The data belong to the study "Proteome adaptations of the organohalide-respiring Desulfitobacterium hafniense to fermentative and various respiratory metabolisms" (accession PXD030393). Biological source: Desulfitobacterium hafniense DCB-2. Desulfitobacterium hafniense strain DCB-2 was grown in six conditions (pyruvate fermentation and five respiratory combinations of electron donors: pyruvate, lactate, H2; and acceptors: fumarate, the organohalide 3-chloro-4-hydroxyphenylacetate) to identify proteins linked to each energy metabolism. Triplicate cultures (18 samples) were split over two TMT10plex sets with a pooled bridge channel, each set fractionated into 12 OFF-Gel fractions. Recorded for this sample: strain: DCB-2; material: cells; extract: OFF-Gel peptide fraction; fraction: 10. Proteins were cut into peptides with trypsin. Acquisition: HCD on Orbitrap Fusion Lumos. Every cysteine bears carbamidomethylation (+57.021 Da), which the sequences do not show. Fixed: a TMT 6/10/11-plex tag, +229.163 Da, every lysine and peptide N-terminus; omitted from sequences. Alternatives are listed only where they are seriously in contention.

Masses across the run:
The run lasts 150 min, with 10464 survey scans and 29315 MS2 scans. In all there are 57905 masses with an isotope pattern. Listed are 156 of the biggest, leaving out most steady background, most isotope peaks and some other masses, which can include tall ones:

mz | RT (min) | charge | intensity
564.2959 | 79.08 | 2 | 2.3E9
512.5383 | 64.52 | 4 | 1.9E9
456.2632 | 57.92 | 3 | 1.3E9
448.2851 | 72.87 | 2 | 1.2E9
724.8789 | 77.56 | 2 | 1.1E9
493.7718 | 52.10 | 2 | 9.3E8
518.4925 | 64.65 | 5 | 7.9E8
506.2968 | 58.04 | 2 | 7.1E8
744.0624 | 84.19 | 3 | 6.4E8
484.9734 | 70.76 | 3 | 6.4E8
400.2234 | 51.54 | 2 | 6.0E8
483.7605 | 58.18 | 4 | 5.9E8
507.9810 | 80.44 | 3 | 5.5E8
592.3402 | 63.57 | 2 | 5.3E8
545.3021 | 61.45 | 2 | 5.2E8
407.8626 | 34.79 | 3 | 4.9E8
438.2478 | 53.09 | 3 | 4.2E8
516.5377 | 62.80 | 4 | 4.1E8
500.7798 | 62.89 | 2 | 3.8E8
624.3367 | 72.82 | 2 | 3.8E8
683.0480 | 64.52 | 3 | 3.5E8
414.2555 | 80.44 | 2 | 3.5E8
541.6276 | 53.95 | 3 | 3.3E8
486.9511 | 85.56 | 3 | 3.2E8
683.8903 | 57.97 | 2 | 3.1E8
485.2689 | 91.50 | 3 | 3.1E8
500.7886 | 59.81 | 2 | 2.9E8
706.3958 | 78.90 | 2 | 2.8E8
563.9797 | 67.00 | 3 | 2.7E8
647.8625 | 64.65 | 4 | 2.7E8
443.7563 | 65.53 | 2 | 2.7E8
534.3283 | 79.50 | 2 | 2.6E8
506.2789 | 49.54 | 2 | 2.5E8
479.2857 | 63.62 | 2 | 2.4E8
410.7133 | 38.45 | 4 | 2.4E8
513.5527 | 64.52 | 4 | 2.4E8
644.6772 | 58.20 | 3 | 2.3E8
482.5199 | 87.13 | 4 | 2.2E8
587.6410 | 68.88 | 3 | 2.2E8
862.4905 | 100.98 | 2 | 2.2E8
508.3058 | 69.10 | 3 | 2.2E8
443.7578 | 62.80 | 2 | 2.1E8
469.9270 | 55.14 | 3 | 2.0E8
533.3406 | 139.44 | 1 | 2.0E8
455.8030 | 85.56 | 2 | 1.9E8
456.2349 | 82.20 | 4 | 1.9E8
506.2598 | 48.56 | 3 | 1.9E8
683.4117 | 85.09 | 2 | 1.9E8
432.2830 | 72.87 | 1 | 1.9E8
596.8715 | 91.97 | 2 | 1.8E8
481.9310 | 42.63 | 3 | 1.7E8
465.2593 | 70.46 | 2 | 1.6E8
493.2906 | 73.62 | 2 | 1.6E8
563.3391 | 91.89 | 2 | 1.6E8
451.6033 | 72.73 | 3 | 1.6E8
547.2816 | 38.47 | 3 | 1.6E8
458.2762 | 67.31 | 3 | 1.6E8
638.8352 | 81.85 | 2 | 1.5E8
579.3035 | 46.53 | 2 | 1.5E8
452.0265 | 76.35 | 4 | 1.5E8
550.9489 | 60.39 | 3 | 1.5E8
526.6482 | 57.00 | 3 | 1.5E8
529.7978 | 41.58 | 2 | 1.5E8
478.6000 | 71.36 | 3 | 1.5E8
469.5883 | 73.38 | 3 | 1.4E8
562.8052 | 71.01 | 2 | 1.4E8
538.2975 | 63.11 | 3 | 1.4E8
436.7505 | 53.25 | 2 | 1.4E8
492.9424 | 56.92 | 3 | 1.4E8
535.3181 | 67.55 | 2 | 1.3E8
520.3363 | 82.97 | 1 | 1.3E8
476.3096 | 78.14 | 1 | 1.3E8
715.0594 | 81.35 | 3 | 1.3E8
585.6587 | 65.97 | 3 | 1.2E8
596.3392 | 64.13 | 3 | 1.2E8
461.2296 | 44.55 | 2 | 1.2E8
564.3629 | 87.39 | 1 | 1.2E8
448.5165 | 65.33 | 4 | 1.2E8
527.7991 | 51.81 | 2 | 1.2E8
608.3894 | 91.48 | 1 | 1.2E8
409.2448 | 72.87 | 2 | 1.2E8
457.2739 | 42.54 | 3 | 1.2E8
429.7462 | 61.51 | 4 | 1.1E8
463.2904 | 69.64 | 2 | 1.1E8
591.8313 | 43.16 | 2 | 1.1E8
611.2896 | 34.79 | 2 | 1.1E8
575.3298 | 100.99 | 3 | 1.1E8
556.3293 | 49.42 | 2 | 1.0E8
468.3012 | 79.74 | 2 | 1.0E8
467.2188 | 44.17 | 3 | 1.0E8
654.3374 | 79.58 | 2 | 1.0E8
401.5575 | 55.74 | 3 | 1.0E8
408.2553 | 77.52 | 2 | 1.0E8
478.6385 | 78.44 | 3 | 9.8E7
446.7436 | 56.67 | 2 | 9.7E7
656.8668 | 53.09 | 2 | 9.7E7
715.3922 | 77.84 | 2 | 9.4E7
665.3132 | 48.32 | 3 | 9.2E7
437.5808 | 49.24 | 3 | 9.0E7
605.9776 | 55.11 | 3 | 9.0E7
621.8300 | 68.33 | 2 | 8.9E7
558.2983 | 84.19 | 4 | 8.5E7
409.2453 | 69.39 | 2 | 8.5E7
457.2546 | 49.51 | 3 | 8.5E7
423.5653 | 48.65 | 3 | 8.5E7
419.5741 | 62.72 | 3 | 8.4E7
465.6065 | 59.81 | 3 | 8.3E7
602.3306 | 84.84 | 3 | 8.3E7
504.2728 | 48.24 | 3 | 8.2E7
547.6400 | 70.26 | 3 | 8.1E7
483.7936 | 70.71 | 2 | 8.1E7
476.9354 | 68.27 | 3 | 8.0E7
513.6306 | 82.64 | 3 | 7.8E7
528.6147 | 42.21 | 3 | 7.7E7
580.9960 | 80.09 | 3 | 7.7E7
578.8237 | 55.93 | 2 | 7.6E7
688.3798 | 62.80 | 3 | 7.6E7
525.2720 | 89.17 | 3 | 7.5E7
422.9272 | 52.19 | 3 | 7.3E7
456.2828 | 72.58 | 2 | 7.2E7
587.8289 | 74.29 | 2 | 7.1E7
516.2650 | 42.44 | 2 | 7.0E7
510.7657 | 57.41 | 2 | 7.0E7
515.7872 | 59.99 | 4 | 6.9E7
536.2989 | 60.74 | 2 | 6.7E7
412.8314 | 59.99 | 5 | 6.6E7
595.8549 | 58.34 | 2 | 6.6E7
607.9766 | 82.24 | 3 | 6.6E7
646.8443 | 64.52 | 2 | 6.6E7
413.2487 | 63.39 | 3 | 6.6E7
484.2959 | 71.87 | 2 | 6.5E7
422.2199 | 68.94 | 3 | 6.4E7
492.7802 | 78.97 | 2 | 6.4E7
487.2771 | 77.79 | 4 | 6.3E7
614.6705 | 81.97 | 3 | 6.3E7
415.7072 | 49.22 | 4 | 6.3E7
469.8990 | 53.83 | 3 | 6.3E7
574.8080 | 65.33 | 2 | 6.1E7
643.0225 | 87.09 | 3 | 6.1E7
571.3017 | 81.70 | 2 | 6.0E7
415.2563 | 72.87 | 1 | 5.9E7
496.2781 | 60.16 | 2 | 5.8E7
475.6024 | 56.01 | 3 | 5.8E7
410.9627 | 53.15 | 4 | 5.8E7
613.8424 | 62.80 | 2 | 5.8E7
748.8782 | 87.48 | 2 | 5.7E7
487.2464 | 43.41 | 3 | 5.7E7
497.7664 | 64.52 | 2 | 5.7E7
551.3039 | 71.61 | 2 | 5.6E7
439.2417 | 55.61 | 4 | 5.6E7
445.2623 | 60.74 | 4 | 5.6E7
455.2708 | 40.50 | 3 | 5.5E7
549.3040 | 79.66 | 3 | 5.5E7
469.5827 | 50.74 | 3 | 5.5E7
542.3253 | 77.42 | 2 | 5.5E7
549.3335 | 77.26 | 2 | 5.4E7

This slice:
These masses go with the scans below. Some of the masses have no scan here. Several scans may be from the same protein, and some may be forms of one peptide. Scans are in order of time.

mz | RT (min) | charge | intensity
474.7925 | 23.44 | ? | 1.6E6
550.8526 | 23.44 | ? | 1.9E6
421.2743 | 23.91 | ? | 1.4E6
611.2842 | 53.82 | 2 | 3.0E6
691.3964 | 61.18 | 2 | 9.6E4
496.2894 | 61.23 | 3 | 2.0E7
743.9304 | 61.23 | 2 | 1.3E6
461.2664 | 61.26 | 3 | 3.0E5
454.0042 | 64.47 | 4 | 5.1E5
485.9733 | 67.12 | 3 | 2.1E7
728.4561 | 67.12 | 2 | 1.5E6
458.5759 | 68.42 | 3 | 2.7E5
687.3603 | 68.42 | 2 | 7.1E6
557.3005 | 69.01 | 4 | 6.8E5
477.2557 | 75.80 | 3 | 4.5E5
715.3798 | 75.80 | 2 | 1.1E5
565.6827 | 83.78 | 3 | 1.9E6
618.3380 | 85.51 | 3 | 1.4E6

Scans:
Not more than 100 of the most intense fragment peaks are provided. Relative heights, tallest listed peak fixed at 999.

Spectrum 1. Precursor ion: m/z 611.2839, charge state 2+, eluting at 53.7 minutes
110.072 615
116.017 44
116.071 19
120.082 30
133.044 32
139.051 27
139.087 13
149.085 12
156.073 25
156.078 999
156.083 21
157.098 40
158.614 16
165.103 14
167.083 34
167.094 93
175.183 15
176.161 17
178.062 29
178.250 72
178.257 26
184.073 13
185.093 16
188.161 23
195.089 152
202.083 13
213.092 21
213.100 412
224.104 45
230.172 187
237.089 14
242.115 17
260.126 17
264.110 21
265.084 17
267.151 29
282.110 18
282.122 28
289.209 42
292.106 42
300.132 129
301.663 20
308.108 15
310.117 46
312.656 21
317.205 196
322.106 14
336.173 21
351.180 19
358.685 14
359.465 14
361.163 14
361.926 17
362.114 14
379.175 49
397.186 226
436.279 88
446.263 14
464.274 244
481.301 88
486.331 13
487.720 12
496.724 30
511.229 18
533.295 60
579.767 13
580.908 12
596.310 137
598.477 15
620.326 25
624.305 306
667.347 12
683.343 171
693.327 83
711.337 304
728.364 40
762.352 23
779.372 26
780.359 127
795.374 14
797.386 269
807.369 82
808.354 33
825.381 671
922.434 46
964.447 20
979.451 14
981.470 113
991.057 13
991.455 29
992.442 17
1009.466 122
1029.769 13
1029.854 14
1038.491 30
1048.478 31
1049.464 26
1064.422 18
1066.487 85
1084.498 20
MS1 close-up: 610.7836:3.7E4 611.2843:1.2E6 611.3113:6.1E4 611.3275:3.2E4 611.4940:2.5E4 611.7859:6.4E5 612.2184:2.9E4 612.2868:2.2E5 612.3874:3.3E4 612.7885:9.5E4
First choice: SFCSNPSGH (99%)
Peak assignments:
ion	m/z
imm(H)	110.072
imm(F)	120.082
imm(C(cam))	133.044
y1	156.078
int(PS-28)	157.098
int(PS-18)	167.083
int(SN-18)	184.073
int(PS)	185.093
y2-18	195.089
int(SN)	202.083
y2	213.100
int(PSG-18)	224.104
whole tag	230.172
int(PSG)	242.115
y3-18	282.122
a1	289.209
y3	300.132
int(FC)	308.108
b1	317.205
int(CSN)	362.114
y4-18	379.175
y4	397.186
a2	436.279
b2-18	446.263
b2	464.274
y5	511.229
a3	596.310
b3	624.305
a4	683.343
b4-18	693.327
b4	711.337
a5	797.386
b5-18	807.369
b5-17	808.354
b5	825.381
b6	922.434
a7	981.470
b7-18	991.455
b7-17	992.442
b7	1009.466
a8	1038.491
b8-18	1048.478
b8-17	1049.464
b8	1066.487

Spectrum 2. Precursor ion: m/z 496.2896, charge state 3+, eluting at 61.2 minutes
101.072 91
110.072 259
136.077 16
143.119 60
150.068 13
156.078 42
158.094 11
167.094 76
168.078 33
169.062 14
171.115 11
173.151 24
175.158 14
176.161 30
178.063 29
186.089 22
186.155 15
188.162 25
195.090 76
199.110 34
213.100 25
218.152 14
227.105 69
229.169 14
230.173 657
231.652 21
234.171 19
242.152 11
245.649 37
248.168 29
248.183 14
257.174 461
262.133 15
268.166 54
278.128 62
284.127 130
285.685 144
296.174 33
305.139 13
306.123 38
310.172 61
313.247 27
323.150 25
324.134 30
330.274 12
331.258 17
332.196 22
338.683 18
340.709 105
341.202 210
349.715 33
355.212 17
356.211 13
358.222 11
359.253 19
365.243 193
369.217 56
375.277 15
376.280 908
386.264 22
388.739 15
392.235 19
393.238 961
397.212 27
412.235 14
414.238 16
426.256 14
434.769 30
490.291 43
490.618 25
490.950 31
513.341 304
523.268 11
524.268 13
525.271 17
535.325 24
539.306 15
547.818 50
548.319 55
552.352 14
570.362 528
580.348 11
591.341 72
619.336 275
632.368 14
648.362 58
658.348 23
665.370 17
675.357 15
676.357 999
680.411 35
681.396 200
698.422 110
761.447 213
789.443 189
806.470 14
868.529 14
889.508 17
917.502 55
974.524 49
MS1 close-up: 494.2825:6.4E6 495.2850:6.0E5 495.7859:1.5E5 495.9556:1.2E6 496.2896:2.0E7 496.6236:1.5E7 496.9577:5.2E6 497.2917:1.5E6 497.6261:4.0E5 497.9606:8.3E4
First choice: YPEGIQGHK (99%)
Peak assignments:
ion	m/z
imm(Q)	101.072
imm(H)	110.072
imm(Y)	136.077
int(GI-28)	143.119
int(QG-28)	158.094
int(GH-28)	167.094
int(GI)	171.115
int(QG)	186.089
int(GH)	195.090
int(PE-28)	199.110
int(PE)	227.105
whole tag	230.173
int(IQ)	242.152
y2^2+	257.174
int(PEG)	284.127
y3^2+	285.685
int(QGH)	323.150
y4-17^2+	341.202
y4^2+	349.715
y1-17	359.253
a1	365.243
y1	376.280
b1	393.238
int(PEGI)	397.212
y6-17^2+	426.256
y6^2+	434.769
b2	490.291
precursor-17^3+	490.618
precursor-17^3+ isotope	490.950
y2	513.341
int(PEGIQ)	525.271
y8-17^2+	539.306
y8^2+	547.818
y8^2+ isotope	548.319
y3-18	552.352
y3	570.362
a3	591.341
b3	619.336
a4	648.362
b4-18	658.348
b4	676.357
y4-18	680.411
y4-17	681.396
y4	698.422
a5	761.447
b5	789.443
y6	868.529
a6	889.508
b6	917.502
b7	974.524

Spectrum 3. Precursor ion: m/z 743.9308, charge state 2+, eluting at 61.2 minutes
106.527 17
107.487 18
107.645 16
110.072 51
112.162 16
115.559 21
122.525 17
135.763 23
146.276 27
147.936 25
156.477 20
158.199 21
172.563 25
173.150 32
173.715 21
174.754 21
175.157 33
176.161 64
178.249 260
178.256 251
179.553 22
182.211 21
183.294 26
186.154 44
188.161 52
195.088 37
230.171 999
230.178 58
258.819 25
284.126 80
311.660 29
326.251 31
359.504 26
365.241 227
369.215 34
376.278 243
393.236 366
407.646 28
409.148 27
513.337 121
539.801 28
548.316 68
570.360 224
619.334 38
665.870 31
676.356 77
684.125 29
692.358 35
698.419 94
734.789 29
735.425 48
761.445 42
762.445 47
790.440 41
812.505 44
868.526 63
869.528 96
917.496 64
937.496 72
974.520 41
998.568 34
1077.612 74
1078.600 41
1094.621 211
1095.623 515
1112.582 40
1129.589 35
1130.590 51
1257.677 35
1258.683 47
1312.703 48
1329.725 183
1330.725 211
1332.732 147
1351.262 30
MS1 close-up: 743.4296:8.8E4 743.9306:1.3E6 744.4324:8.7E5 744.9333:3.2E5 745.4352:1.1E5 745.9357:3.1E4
The same neutral mass as scan 2, in a different charge state and at about the same time. Recurring here: scan 2's b4, b6, b7, y1, y2, y3, y4 and y6.
First choice: YPEGIQGHK (99%)
Peak assignments:
ion	m/z
imm(H)	110.072
whole tag	230.171
int(PEG)	284.126
a1	365.241
y1	376.278
b1	393.236
y2	513.337
y3	570.360
b3	619.334
b4	676.356
y4	698.419
y6	868.526
b6	917.496
b7	974.520
y8	1094.621

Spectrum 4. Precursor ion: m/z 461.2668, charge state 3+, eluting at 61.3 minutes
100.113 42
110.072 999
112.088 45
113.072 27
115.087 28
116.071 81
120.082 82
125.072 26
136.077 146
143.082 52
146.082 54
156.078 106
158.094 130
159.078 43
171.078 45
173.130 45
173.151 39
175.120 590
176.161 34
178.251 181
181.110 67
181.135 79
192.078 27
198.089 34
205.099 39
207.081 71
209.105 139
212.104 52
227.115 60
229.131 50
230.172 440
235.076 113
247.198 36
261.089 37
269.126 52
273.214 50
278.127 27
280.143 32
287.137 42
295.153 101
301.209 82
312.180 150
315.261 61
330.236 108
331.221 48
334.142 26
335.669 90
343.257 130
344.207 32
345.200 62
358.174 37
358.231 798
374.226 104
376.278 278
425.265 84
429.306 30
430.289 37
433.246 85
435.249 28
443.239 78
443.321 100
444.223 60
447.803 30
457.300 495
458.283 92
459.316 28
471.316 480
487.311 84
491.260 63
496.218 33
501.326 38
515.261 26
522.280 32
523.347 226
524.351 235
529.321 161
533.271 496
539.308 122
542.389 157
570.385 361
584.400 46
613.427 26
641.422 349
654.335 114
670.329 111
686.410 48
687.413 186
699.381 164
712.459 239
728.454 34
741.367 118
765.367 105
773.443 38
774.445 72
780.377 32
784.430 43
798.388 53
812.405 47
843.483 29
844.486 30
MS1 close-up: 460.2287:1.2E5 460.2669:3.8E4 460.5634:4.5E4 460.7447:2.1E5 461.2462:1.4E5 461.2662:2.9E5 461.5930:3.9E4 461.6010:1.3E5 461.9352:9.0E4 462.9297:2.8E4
First choice: INIAAHASAER (99%)
Peak assignments:
ion	m/z
imm(H)	110.072
imm(R-17)	112.088
y1-17	158.094
y1	175.120
whole tag	230.172
int(AAH)	280.143
y2-17	287.137
a1	315.261
y6^2+	335.669
b1	343.257
y3-17	358.174
b6^2+	425.265
a2	429.306
y4-18	444.223
b2	457.300
y5-18	515.261
y5	533.271
a3	542.389
b3	570.385
a4	613.427
b4	641.422
y6	670.329
b5	712.459
y7	741.367
y8	812.405

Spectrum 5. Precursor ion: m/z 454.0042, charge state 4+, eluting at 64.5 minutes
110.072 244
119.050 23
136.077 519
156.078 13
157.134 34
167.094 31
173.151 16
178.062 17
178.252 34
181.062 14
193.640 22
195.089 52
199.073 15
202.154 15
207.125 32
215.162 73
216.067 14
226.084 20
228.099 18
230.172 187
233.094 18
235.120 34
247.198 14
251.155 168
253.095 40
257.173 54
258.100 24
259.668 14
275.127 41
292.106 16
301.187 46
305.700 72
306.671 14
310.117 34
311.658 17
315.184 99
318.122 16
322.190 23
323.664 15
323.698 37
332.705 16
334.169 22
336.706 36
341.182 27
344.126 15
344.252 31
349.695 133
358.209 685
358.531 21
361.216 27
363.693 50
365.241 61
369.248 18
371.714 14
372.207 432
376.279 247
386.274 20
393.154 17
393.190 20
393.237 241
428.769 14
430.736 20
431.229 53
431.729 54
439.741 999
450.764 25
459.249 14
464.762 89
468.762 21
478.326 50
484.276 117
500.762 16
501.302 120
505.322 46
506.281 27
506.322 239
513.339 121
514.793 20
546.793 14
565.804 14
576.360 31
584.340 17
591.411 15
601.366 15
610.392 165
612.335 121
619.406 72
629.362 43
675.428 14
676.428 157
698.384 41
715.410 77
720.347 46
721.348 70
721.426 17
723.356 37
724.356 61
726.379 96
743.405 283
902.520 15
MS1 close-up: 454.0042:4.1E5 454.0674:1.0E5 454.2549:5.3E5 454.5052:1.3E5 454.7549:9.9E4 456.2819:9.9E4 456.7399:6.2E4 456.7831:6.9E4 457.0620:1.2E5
First choice: YLLGHDM[+15.9949]QPHK (99%)
Peak assignments:
ion	m/z
imm(H)	110.072
imm(Y)	136.077
whole tag	230.172
y2^2+	257.173
y3^2+	305.700
int(GHD)	310.117
y4-17^2+	361.216
a1	365.241
y1	376.279
b1	393.237
b6^2+	464.762
y6-64^2+	468.762
a2	478.326
y6^2+	500.762
b2	506.322
y2	513.339
a3	591.411
y3	610.392
b3	619.406
b4	676.428
y4-17	721.426

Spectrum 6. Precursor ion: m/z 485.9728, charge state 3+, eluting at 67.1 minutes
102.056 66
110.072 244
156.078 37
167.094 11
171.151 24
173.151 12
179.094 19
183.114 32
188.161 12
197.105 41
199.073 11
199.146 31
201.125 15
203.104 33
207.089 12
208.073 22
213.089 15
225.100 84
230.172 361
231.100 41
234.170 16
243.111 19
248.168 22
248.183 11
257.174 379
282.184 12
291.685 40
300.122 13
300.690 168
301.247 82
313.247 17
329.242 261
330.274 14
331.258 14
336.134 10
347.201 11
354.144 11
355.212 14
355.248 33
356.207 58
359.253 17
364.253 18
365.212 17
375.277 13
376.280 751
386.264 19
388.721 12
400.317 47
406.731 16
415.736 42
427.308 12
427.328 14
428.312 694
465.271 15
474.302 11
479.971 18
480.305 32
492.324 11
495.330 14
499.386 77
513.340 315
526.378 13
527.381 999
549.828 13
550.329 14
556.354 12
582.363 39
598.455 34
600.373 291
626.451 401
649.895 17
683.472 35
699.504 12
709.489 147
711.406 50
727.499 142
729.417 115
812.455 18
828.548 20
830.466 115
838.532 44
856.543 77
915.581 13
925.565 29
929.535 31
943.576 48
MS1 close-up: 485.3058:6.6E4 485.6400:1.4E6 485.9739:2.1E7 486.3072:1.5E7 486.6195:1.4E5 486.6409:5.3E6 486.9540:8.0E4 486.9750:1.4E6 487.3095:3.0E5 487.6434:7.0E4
First choice: VVVVTESHK (99%)
Peak assignments:
ion	m/z
imm(E)	102.056
imm(H)	110.072
int(VV-28)	171.151
int(VT-18)	183.114
int(SH-28)	197.105
int(VV)	199.146
int(VT)	201.125
int(TE-28)	203.104
int(SH-18)	207.089
int(TE-18)	213.089
int(SH)	225.100
whole tag	230.172
int(TE)	231.100
y2^2+	257.174
y3-18^2+	291.685
y3^2+	300.690
a1	301.247
b1	329.242
int(ESH-18)	336.134
int(ESH)	354.144
y4-18^2+	356.207
y1-17	359.253
y4^2+	365.212
y1	376.280
a2	400.317
y5-18^2+	406.731
y5^2+	415.736
b2	428.312
y6^2+	465.271
precursor-18^3+	479.971
y2-18	495.330
a3	499.386
y2	513.340
b3	527.381
y3-18	582.363
a4	598.455
y3	600.373
b4	626.451
a5	699.504
b5-18	709.489
y4-18	711.406
b5	727.499
y4	729.417
y5-18	812.455
a6	828.548
y5	830.466
b6-18	838.532
b6	856.543
a7	915.581
b7-18	925.565
y6	929.535
b7	943.576

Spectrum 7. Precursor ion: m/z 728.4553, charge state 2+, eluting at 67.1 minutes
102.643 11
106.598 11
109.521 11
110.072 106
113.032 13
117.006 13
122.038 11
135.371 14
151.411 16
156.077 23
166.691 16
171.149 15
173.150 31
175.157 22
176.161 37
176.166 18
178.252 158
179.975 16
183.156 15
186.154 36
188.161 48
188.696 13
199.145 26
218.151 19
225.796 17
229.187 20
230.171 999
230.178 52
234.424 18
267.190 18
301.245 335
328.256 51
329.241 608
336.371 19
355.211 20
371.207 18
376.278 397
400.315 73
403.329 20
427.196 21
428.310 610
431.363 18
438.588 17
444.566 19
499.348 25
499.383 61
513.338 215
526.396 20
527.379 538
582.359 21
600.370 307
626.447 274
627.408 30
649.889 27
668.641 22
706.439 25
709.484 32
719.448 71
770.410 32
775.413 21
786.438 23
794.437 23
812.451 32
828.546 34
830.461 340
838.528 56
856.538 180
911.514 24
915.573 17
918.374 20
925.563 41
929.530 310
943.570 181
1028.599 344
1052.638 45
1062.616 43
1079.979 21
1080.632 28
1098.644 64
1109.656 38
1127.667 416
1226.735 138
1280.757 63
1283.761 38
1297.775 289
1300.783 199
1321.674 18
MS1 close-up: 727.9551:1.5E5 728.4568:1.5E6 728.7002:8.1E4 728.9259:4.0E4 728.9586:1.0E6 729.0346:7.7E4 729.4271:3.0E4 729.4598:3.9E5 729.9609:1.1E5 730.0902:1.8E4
The same neutral mass as scan 6, in a different charge state and at about the same time. Recurring here: scan 6's b4, b6, b7, y1, y2, y3, y5 and y6.
First choice: VVVVTESHK (99%)
Peak assignments:
ion	m/z
imm(H)	110.072
int(VV-28)	171.149
int(VV)	199.145
whole tag	230.171
a1	301.245
b1	329.241
y1	376.278
a2	400.315
b2	428.310
a3	499.383
y2	513.338
b3	527.379
y3-18	582.359
y3	600.370
b4	626.447
b5-18	709.484
precursor-18^2+	719.448
y5-18	812.451
a6	828.546
y5	830.461
b6-18	838.528
b6	856.538
y6-18	911.514
a7	915.573
b7-18	925.563
y6	929.530
b7	943.570
y7	1028.599
a8	1052.638
b8-18	1062.616
b8	1080.632
y8-18	1109.656
y8	1127.667

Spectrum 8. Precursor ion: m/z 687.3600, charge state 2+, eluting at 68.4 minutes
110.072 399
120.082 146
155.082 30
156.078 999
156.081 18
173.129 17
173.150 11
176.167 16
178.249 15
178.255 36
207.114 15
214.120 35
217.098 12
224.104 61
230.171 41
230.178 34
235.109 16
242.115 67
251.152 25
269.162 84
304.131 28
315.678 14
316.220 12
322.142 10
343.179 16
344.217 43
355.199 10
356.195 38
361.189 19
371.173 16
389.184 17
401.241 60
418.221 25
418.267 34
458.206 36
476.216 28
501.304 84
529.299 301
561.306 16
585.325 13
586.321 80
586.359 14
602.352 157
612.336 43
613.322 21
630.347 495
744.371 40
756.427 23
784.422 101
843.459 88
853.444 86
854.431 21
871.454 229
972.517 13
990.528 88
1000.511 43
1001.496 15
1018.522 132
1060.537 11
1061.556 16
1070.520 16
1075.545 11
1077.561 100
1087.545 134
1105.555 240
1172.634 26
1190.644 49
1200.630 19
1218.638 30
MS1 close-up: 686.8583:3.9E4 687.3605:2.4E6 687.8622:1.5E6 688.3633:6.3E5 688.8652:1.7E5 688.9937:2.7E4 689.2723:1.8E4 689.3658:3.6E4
First choice: NGQTPGSFSIH (99%)
Peak assignments:
ion	m/z
imm(H)	110.072
imm(F)	120.082
int(PG)	155.082
y1	156.078
int(SF-28)	207.114
int(SF-18)	217.098
int(PGS-18)	224.104
whole tag	230.171
int(SF)	235.109
int(PGS)	242.115
y2-18	251.152
y2	269.162
int(SFS-18)	304.131
a1	316.220
int(SFS)	322.142
b1	344.217
y3	356.195
int(PGSF)	389.184
b2	401.241
int(PGSFS)	476.216
a3	501.304
b3	529.299
a4	602.352
b4-18	612.336
b4-17	613.322
b4	630.347
y7	744.371
a6	756.427
b6	784.422
a7	843.459
b7-18	853.444
b7-17	854.431
b7	871.454
a8	990.528
b8-18	1000.511
b8-17	1001.496
b8	1018.522
a9	1077.561
b9-18	1087.545
b9	1105.555
a10	1190.644
b10-18	1200.630
b10	1218.638

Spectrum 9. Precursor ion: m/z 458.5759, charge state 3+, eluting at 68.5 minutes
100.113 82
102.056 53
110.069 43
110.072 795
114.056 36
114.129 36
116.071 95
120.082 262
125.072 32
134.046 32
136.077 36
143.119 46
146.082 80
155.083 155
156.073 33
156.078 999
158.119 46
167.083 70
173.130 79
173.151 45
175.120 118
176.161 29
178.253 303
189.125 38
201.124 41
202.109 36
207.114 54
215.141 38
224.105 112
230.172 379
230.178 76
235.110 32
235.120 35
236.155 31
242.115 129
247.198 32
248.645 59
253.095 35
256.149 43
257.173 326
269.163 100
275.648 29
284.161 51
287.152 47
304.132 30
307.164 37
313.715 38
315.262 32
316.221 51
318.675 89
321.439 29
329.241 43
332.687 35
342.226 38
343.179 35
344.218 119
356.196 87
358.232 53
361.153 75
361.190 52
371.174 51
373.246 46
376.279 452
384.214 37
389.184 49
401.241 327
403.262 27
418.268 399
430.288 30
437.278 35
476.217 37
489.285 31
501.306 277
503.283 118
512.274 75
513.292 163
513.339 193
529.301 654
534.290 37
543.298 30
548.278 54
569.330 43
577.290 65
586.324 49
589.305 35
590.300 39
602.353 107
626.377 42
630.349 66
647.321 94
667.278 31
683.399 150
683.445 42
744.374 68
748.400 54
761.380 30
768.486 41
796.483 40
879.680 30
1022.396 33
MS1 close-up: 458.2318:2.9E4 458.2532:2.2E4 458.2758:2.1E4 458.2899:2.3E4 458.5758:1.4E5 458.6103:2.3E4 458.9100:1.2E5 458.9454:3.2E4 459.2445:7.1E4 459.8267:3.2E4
Same neutral mass as scan 8, at another charge and at about the same time. Shared peaks include scan 8's b1, b2, b3, b4, y1, y2, y3 and y7.
First choice: NGQTPGSFSIH (99%)
Peak assignments:
ion	m/z
imm(H)	110.072
imm(F)	120.082
y1	156.078
int(PGS-18)	224.105
whole tag	230.172
int(PGS)	242.115
y2	269.163
a1	316.221
b1	344.218
y3	356.196
a2	373.246
b2-17	384.214
int(PGSF)	389.184
b2	401.241
int(PGSFS)	476.217
a3	501.306
b3-17	512.274
b3	529.301
int(PGSFSI)	589.305
y5	590.300
a4	602.353
b4	630.349
y6	647.321
y7	744.374

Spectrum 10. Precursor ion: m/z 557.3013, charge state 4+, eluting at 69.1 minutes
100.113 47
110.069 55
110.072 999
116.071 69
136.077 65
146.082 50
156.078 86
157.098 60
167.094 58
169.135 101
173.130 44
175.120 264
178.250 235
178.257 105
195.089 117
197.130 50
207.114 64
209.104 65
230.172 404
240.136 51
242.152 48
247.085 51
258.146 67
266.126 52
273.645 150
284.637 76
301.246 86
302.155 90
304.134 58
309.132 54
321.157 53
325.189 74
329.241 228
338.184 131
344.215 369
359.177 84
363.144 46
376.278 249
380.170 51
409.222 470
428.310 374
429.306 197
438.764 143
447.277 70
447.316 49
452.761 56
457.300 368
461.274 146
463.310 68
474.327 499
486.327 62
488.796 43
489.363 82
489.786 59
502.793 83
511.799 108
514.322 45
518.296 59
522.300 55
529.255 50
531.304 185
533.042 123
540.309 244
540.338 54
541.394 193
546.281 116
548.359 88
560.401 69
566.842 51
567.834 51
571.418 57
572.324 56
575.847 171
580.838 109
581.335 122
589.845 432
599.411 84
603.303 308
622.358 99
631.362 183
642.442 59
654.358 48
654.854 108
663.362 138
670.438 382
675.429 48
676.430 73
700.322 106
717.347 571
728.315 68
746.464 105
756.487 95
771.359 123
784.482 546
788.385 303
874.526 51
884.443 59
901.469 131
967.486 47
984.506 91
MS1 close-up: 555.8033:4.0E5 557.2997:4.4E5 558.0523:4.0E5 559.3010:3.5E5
First choice: VVIENHTGVM[+15.9949]LANGHAYR (99%)
Peak assignments:
ion	m/z
imm(H)	110.072
imm(Y)	136.077
int(GV)	157.098
int(GH-28)	167.094
y1	175.120
int(GH)	195.089
int(HA)	209.104
whole tag	230.172
int(TGV-18)	240.136
int(TGV)	258.146
int(GHA)	266.126
y4^2+	273.645
a1	301.246
y5^2+	302.155
int(GVM[+15.9949])	304.134
int(NGH)	309.132
y2-17	321.157
b1	329.241
y2	338.184
y6^2+	359.177
int(ANGH)	380.170
y3	409.222
b2	428.310
b6-17^2+	452.761
b6^2+	461.274
b7-18^2+	502.793
b7^2+	511.799
y4-17	529.255
b8-18^2+	531.304
b8^2+	540.309
b3	541.394
y4	546.281
b9-18^2+	580.838
b9-17^2+	581.335
b9^2+	589.845
y5	603.303
a4	642.442
b10-18^2+	654.358
b10-17^2+	654.854
b10^2+	663.362
b4	670.438
y6-17	700.322
y6	717.347
a5	756.487
y7-17	771.359
b5	784.482
y7	788.385
y8-17	884.443
y8	901.469
y9-64	984.506

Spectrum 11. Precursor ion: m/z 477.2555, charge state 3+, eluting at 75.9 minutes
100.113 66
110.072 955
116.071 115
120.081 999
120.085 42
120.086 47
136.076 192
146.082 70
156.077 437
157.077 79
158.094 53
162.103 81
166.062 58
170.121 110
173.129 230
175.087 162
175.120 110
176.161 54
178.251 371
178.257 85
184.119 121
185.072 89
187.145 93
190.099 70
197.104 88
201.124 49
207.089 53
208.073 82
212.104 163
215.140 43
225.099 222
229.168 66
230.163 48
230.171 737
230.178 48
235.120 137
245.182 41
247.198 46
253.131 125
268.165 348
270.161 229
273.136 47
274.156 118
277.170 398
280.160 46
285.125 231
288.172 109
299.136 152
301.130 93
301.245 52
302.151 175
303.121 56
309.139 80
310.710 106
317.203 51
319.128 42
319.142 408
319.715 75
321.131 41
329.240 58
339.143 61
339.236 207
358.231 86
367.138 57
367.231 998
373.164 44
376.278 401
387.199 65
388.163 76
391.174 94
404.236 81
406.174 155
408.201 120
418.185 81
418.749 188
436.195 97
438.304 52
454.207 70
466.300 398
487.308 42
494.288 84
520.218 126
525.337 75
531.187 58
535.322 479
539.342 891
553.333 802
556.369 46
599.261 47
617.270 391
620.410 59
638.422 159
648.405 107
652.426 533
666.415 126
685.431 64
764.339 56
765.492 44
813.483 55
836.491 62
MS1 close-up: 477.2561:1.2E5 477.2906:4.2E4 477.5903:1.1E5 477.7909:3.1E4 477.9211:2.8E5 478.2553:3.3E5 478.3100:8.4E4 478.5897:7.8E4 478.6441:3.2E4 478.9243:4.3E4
First choice: HVSIFPNSHY (99%)
Peak assignments:
ion	m/z
imm(H)	110.072
imm(F)	120.081
imm(Y)	136.076
int(SI-28)	173.129
b1^2+	184.119
int(SH-28)	197.104
int(SI)	201.124
int(SH-18)	207.089
int(PN)	212.104
int(SH)	225.099
whole tag	230.171
b3-18^2+	268.165
b3^2+	277.170
int(PNS)	299.136
y2-18	301.130
y5^2+	309.139
y2	319.142
int(NSH-18)	321.131
int(NSH)	339.143
a1	339.236
b1	367.231
y3-18	388.163
y3	406.174
int(PNSH)	436.195
a2	438.304
b2	466.300
y4	520.218
a3	525.337
b3-18	535.322
b3	553.333
y5-18	599.261
y5	617.270
a4	638.422
b4-18	648.405
b4	666.415
y6	764.339
b5	813.483

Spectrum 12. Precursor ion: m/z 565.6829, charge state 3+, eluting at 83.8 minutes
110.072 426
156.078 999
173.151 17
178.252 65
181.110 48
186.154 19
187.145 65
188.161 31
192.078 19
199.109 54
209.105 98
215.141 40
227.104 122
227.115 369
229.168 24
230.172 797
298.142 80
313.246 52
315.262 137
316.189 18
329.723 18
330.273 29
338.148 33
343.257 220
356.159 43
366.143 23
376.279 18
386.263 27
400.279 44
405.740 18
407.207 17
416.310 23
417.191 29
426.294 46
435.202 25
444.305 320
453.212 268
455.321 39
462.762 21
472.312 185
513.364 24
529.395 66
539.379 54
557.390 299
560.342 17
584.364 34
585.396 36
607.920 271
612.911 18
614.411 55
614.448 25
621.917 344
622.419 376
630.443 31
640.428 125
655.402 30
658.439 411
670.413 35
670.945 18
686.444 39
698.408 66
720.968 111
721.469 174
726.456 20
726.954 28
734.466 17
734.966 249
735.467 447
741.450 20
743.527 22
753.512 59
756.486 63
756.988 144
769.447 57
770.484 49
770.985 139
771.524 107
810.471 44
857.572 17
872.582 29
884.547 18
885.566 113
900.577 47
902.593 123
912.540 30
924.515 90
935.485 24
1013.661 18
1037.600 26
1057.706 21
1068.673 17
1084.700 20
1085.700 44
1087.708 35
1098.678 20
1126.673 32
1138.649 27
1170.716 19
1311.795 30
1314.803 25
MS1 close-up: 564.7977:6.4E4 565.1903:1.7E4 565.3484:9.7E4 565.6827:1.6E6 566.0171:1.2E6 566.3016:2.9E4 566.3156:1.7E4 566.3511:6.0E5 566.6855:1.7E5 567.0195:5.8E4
First choice: ITITINKPEAH (99%)
Peak assignments:
ion	m/z
imm(H)	110.072
y1	156.078
int(TI-28)	187.145
int(PE-28)	199.109
y2-18	209.105
int(TI)	215.141
int(PE)	227.104
y2	227.115
whole tag	230.172
int(PEA)	298.142
a1	315.262
int(TIT)	316.189
y3-18	338.148
b1	343.257
y3	356.159
y5^2+	405.740
a2	416.310
b2-18	426.294
y4-18	435.202
b2	444.305
y4	453.212
int(KP)	455.321
y6^2+	462.762
int(NK)	472.312
a3	529.395
b3-18	539.379
b3	557.390
int(KPE)	584.364
int(INK)	585.396
b7-18^2+	612.911
b7^2+	621.917
b7^2+ isotope	622.419
a4	630.443
b4-18	640.428
int(KPEA)	655.402
b4	658.439
int(TINK)	686.444
int(NKPE)	698.408
b9-17^2+	726.456
b9-17^2+ isotope	726.954
b9^2+	734.966
a5	743.527
b5-18	753.512
b10^2+	770.484
b5	771.524
y5	810.471
a6	857.572
b6	885.566
y6	924.515
y7	1037.600
y8	1138.649

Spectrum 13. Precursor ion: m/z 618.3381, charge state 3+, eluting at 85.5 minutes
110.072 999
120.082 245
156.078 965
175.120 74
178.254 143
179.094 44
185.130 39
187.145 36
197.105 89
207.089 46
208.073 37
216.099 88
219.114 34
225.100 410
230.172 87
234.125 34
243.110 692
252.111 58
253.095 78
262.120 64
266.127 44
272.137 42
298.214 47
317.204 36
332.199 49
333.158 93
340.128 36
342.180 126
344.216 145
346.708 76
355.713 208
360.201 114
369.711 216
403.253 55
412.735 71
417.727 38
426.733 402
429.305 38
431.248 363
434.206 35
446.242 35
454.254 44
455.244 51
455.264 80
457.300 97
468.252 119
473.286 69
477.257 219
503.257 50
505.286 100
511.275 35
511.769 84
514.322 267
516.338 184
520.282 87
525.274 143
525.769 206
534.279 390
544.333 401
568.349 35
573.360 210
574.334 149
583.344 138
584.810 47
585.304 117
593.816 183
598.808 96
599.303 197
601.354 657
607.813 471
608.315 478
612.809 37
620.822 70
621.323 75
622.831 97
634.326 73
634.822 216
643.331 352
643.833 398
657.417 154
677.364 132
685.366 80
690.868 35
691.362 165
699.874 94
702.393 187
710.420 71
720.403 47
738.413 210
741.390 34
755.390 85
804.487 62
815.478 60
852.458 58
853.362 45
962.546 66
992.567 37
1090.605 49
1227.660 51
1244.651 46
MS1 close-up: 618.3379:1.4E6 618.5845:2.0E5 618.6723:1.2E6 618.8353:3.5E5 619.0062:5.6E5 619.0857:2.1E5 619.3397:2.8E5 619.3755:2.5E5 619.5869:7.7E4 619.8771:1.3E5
First choice: NLGSHNTNFALLVSH (99%)
Peak assignments:
ion	m/z
imm(H)	110.072
imm(F)	120.082
y1	156.078
int(AL)	185.130
int(NT)	216.099
int(FA)	219.114
y2-18	225.100
whole tag	230.172
int(NF-28)	234.125
y2	243.110
int(HN)	252.111
int(NF)	262.120
int(ALL)	298.214
int(FAL)	332.199
int(NFA)	333.158
y3	342.180
b1	344.216
b5^2+	369.711
b6-18^2+	417.727
b6^2+	426.733
a2	429.305
int(TNFA)	434.206
int(NFAL)	446.242
y4	455.264
b2	457.300
b7-18^2+	468.252
b7^2+	477.257
b3	514.322
b8-18^2+	525.274
b8-17^2+	525.769
b8^2+	534.279
y5	568.349
a4	573.360
b4-18	583.344
b9-18^2+	598.808
b9-17^2+	599.303
b4	601.354
b9^2+	607.813
b9^2+ isotope	608.315
b10-18^2+	634.326
b10-17^2+	634.822
b10^2+	643.331
b10^2+ isotope	643.833
b11-18^2+	690.868
b11-17^2+	691.362
b11^2+	699.874
a5	710.420
b5-18	720.403
b5	738.413
b6	852.458

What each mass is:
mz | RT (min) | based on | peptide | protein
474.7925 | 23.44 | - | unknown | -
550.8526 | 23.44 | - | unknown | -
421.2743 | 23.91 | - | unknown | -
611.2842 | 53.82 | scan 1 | SFCSNPSGH | FAD-dependent protein C-terminal domain-containing protein (B8G0Z9)
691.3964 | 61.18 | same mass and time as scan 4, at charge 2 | INIAAHASAER | Methylated DNA-protein cysteine methyltransferase (B8FTB7)
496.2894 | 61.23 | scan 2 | YPEGIQGHK | Methylated DNA-protein cysteine methyltransferase (B8FTB7)
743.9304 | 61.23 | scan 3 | YPEGIQGHK | Methylated DNA-protein cysteine methyltransferase (B8FTB7)
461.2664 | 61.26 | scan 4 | INIAAHASAER | Methylated DNA-protein cysteine methyltransferase (B8FTB7)
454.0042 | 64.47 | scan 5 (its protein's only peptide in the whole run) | YLLGHDM[+15.9949]QPHK | Respiratory-chain NADH dehydrogenase domain 51 kDa subunit (B8G0F4) (rests on one peptide)
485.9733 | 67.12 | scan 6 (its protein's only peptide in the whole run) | VVVVTESHK | S-layer domain protein (B8FU09) (rests on one peptide)
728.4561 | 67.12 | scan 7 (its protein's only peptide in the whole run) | VVVVTESHK | S-layer domain protein (B8FU09) (rests on one peptide)
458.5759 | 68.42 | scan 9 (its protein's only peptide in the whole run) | NGQTPGSFSIH | Trigger factor domain protein (B8FW10) (rests on one peptide)
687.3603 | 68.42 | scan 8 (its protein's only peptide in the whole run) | NGQTPGSFSIH | Trigger factor domain protein (B8FW10) (rests on one peptide)
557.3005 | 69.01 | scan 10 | VVIENHTGVM[+15.9949]LANGHAYR | FAD-dependent protein C-terminal domain-containing protein (B8G0Z9)
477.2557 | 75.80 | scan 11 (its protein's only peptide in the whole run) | HVSIFPNSHY | uvrB (rests on one peptide)
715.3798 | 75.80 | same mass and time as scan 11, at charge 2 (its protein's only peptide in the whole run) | HVSIFPNSHY | uvrB (rests on one peptide)
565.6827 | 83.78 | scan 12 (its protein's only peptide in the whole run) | ITITINKPEAH | Putative zinc-finger domain-containing protein (B8G1D3) (rests on one peptide)
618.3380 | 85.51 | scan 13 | NLGSHNTNFALLVSH | FAD-dependent protein C-terminal domain-containing protein (B8G0Z9)

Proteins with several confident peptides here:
- Scans 1, 10 and 13: 3 peptides of FAD-dependent protein C-terminal domain-containing protein (Dhaf_1155, B8G0Z9). These scans cover residues 280-306 and 309-323 of its 477 residues.
- Scans 2, 3 and 4: 2 peptides of Methylated DNA-protein cysteine methyltransferase (Dhaf_2320, B8FTB7). These scans cover residues 84-94 and 115-123 of its 154 residues.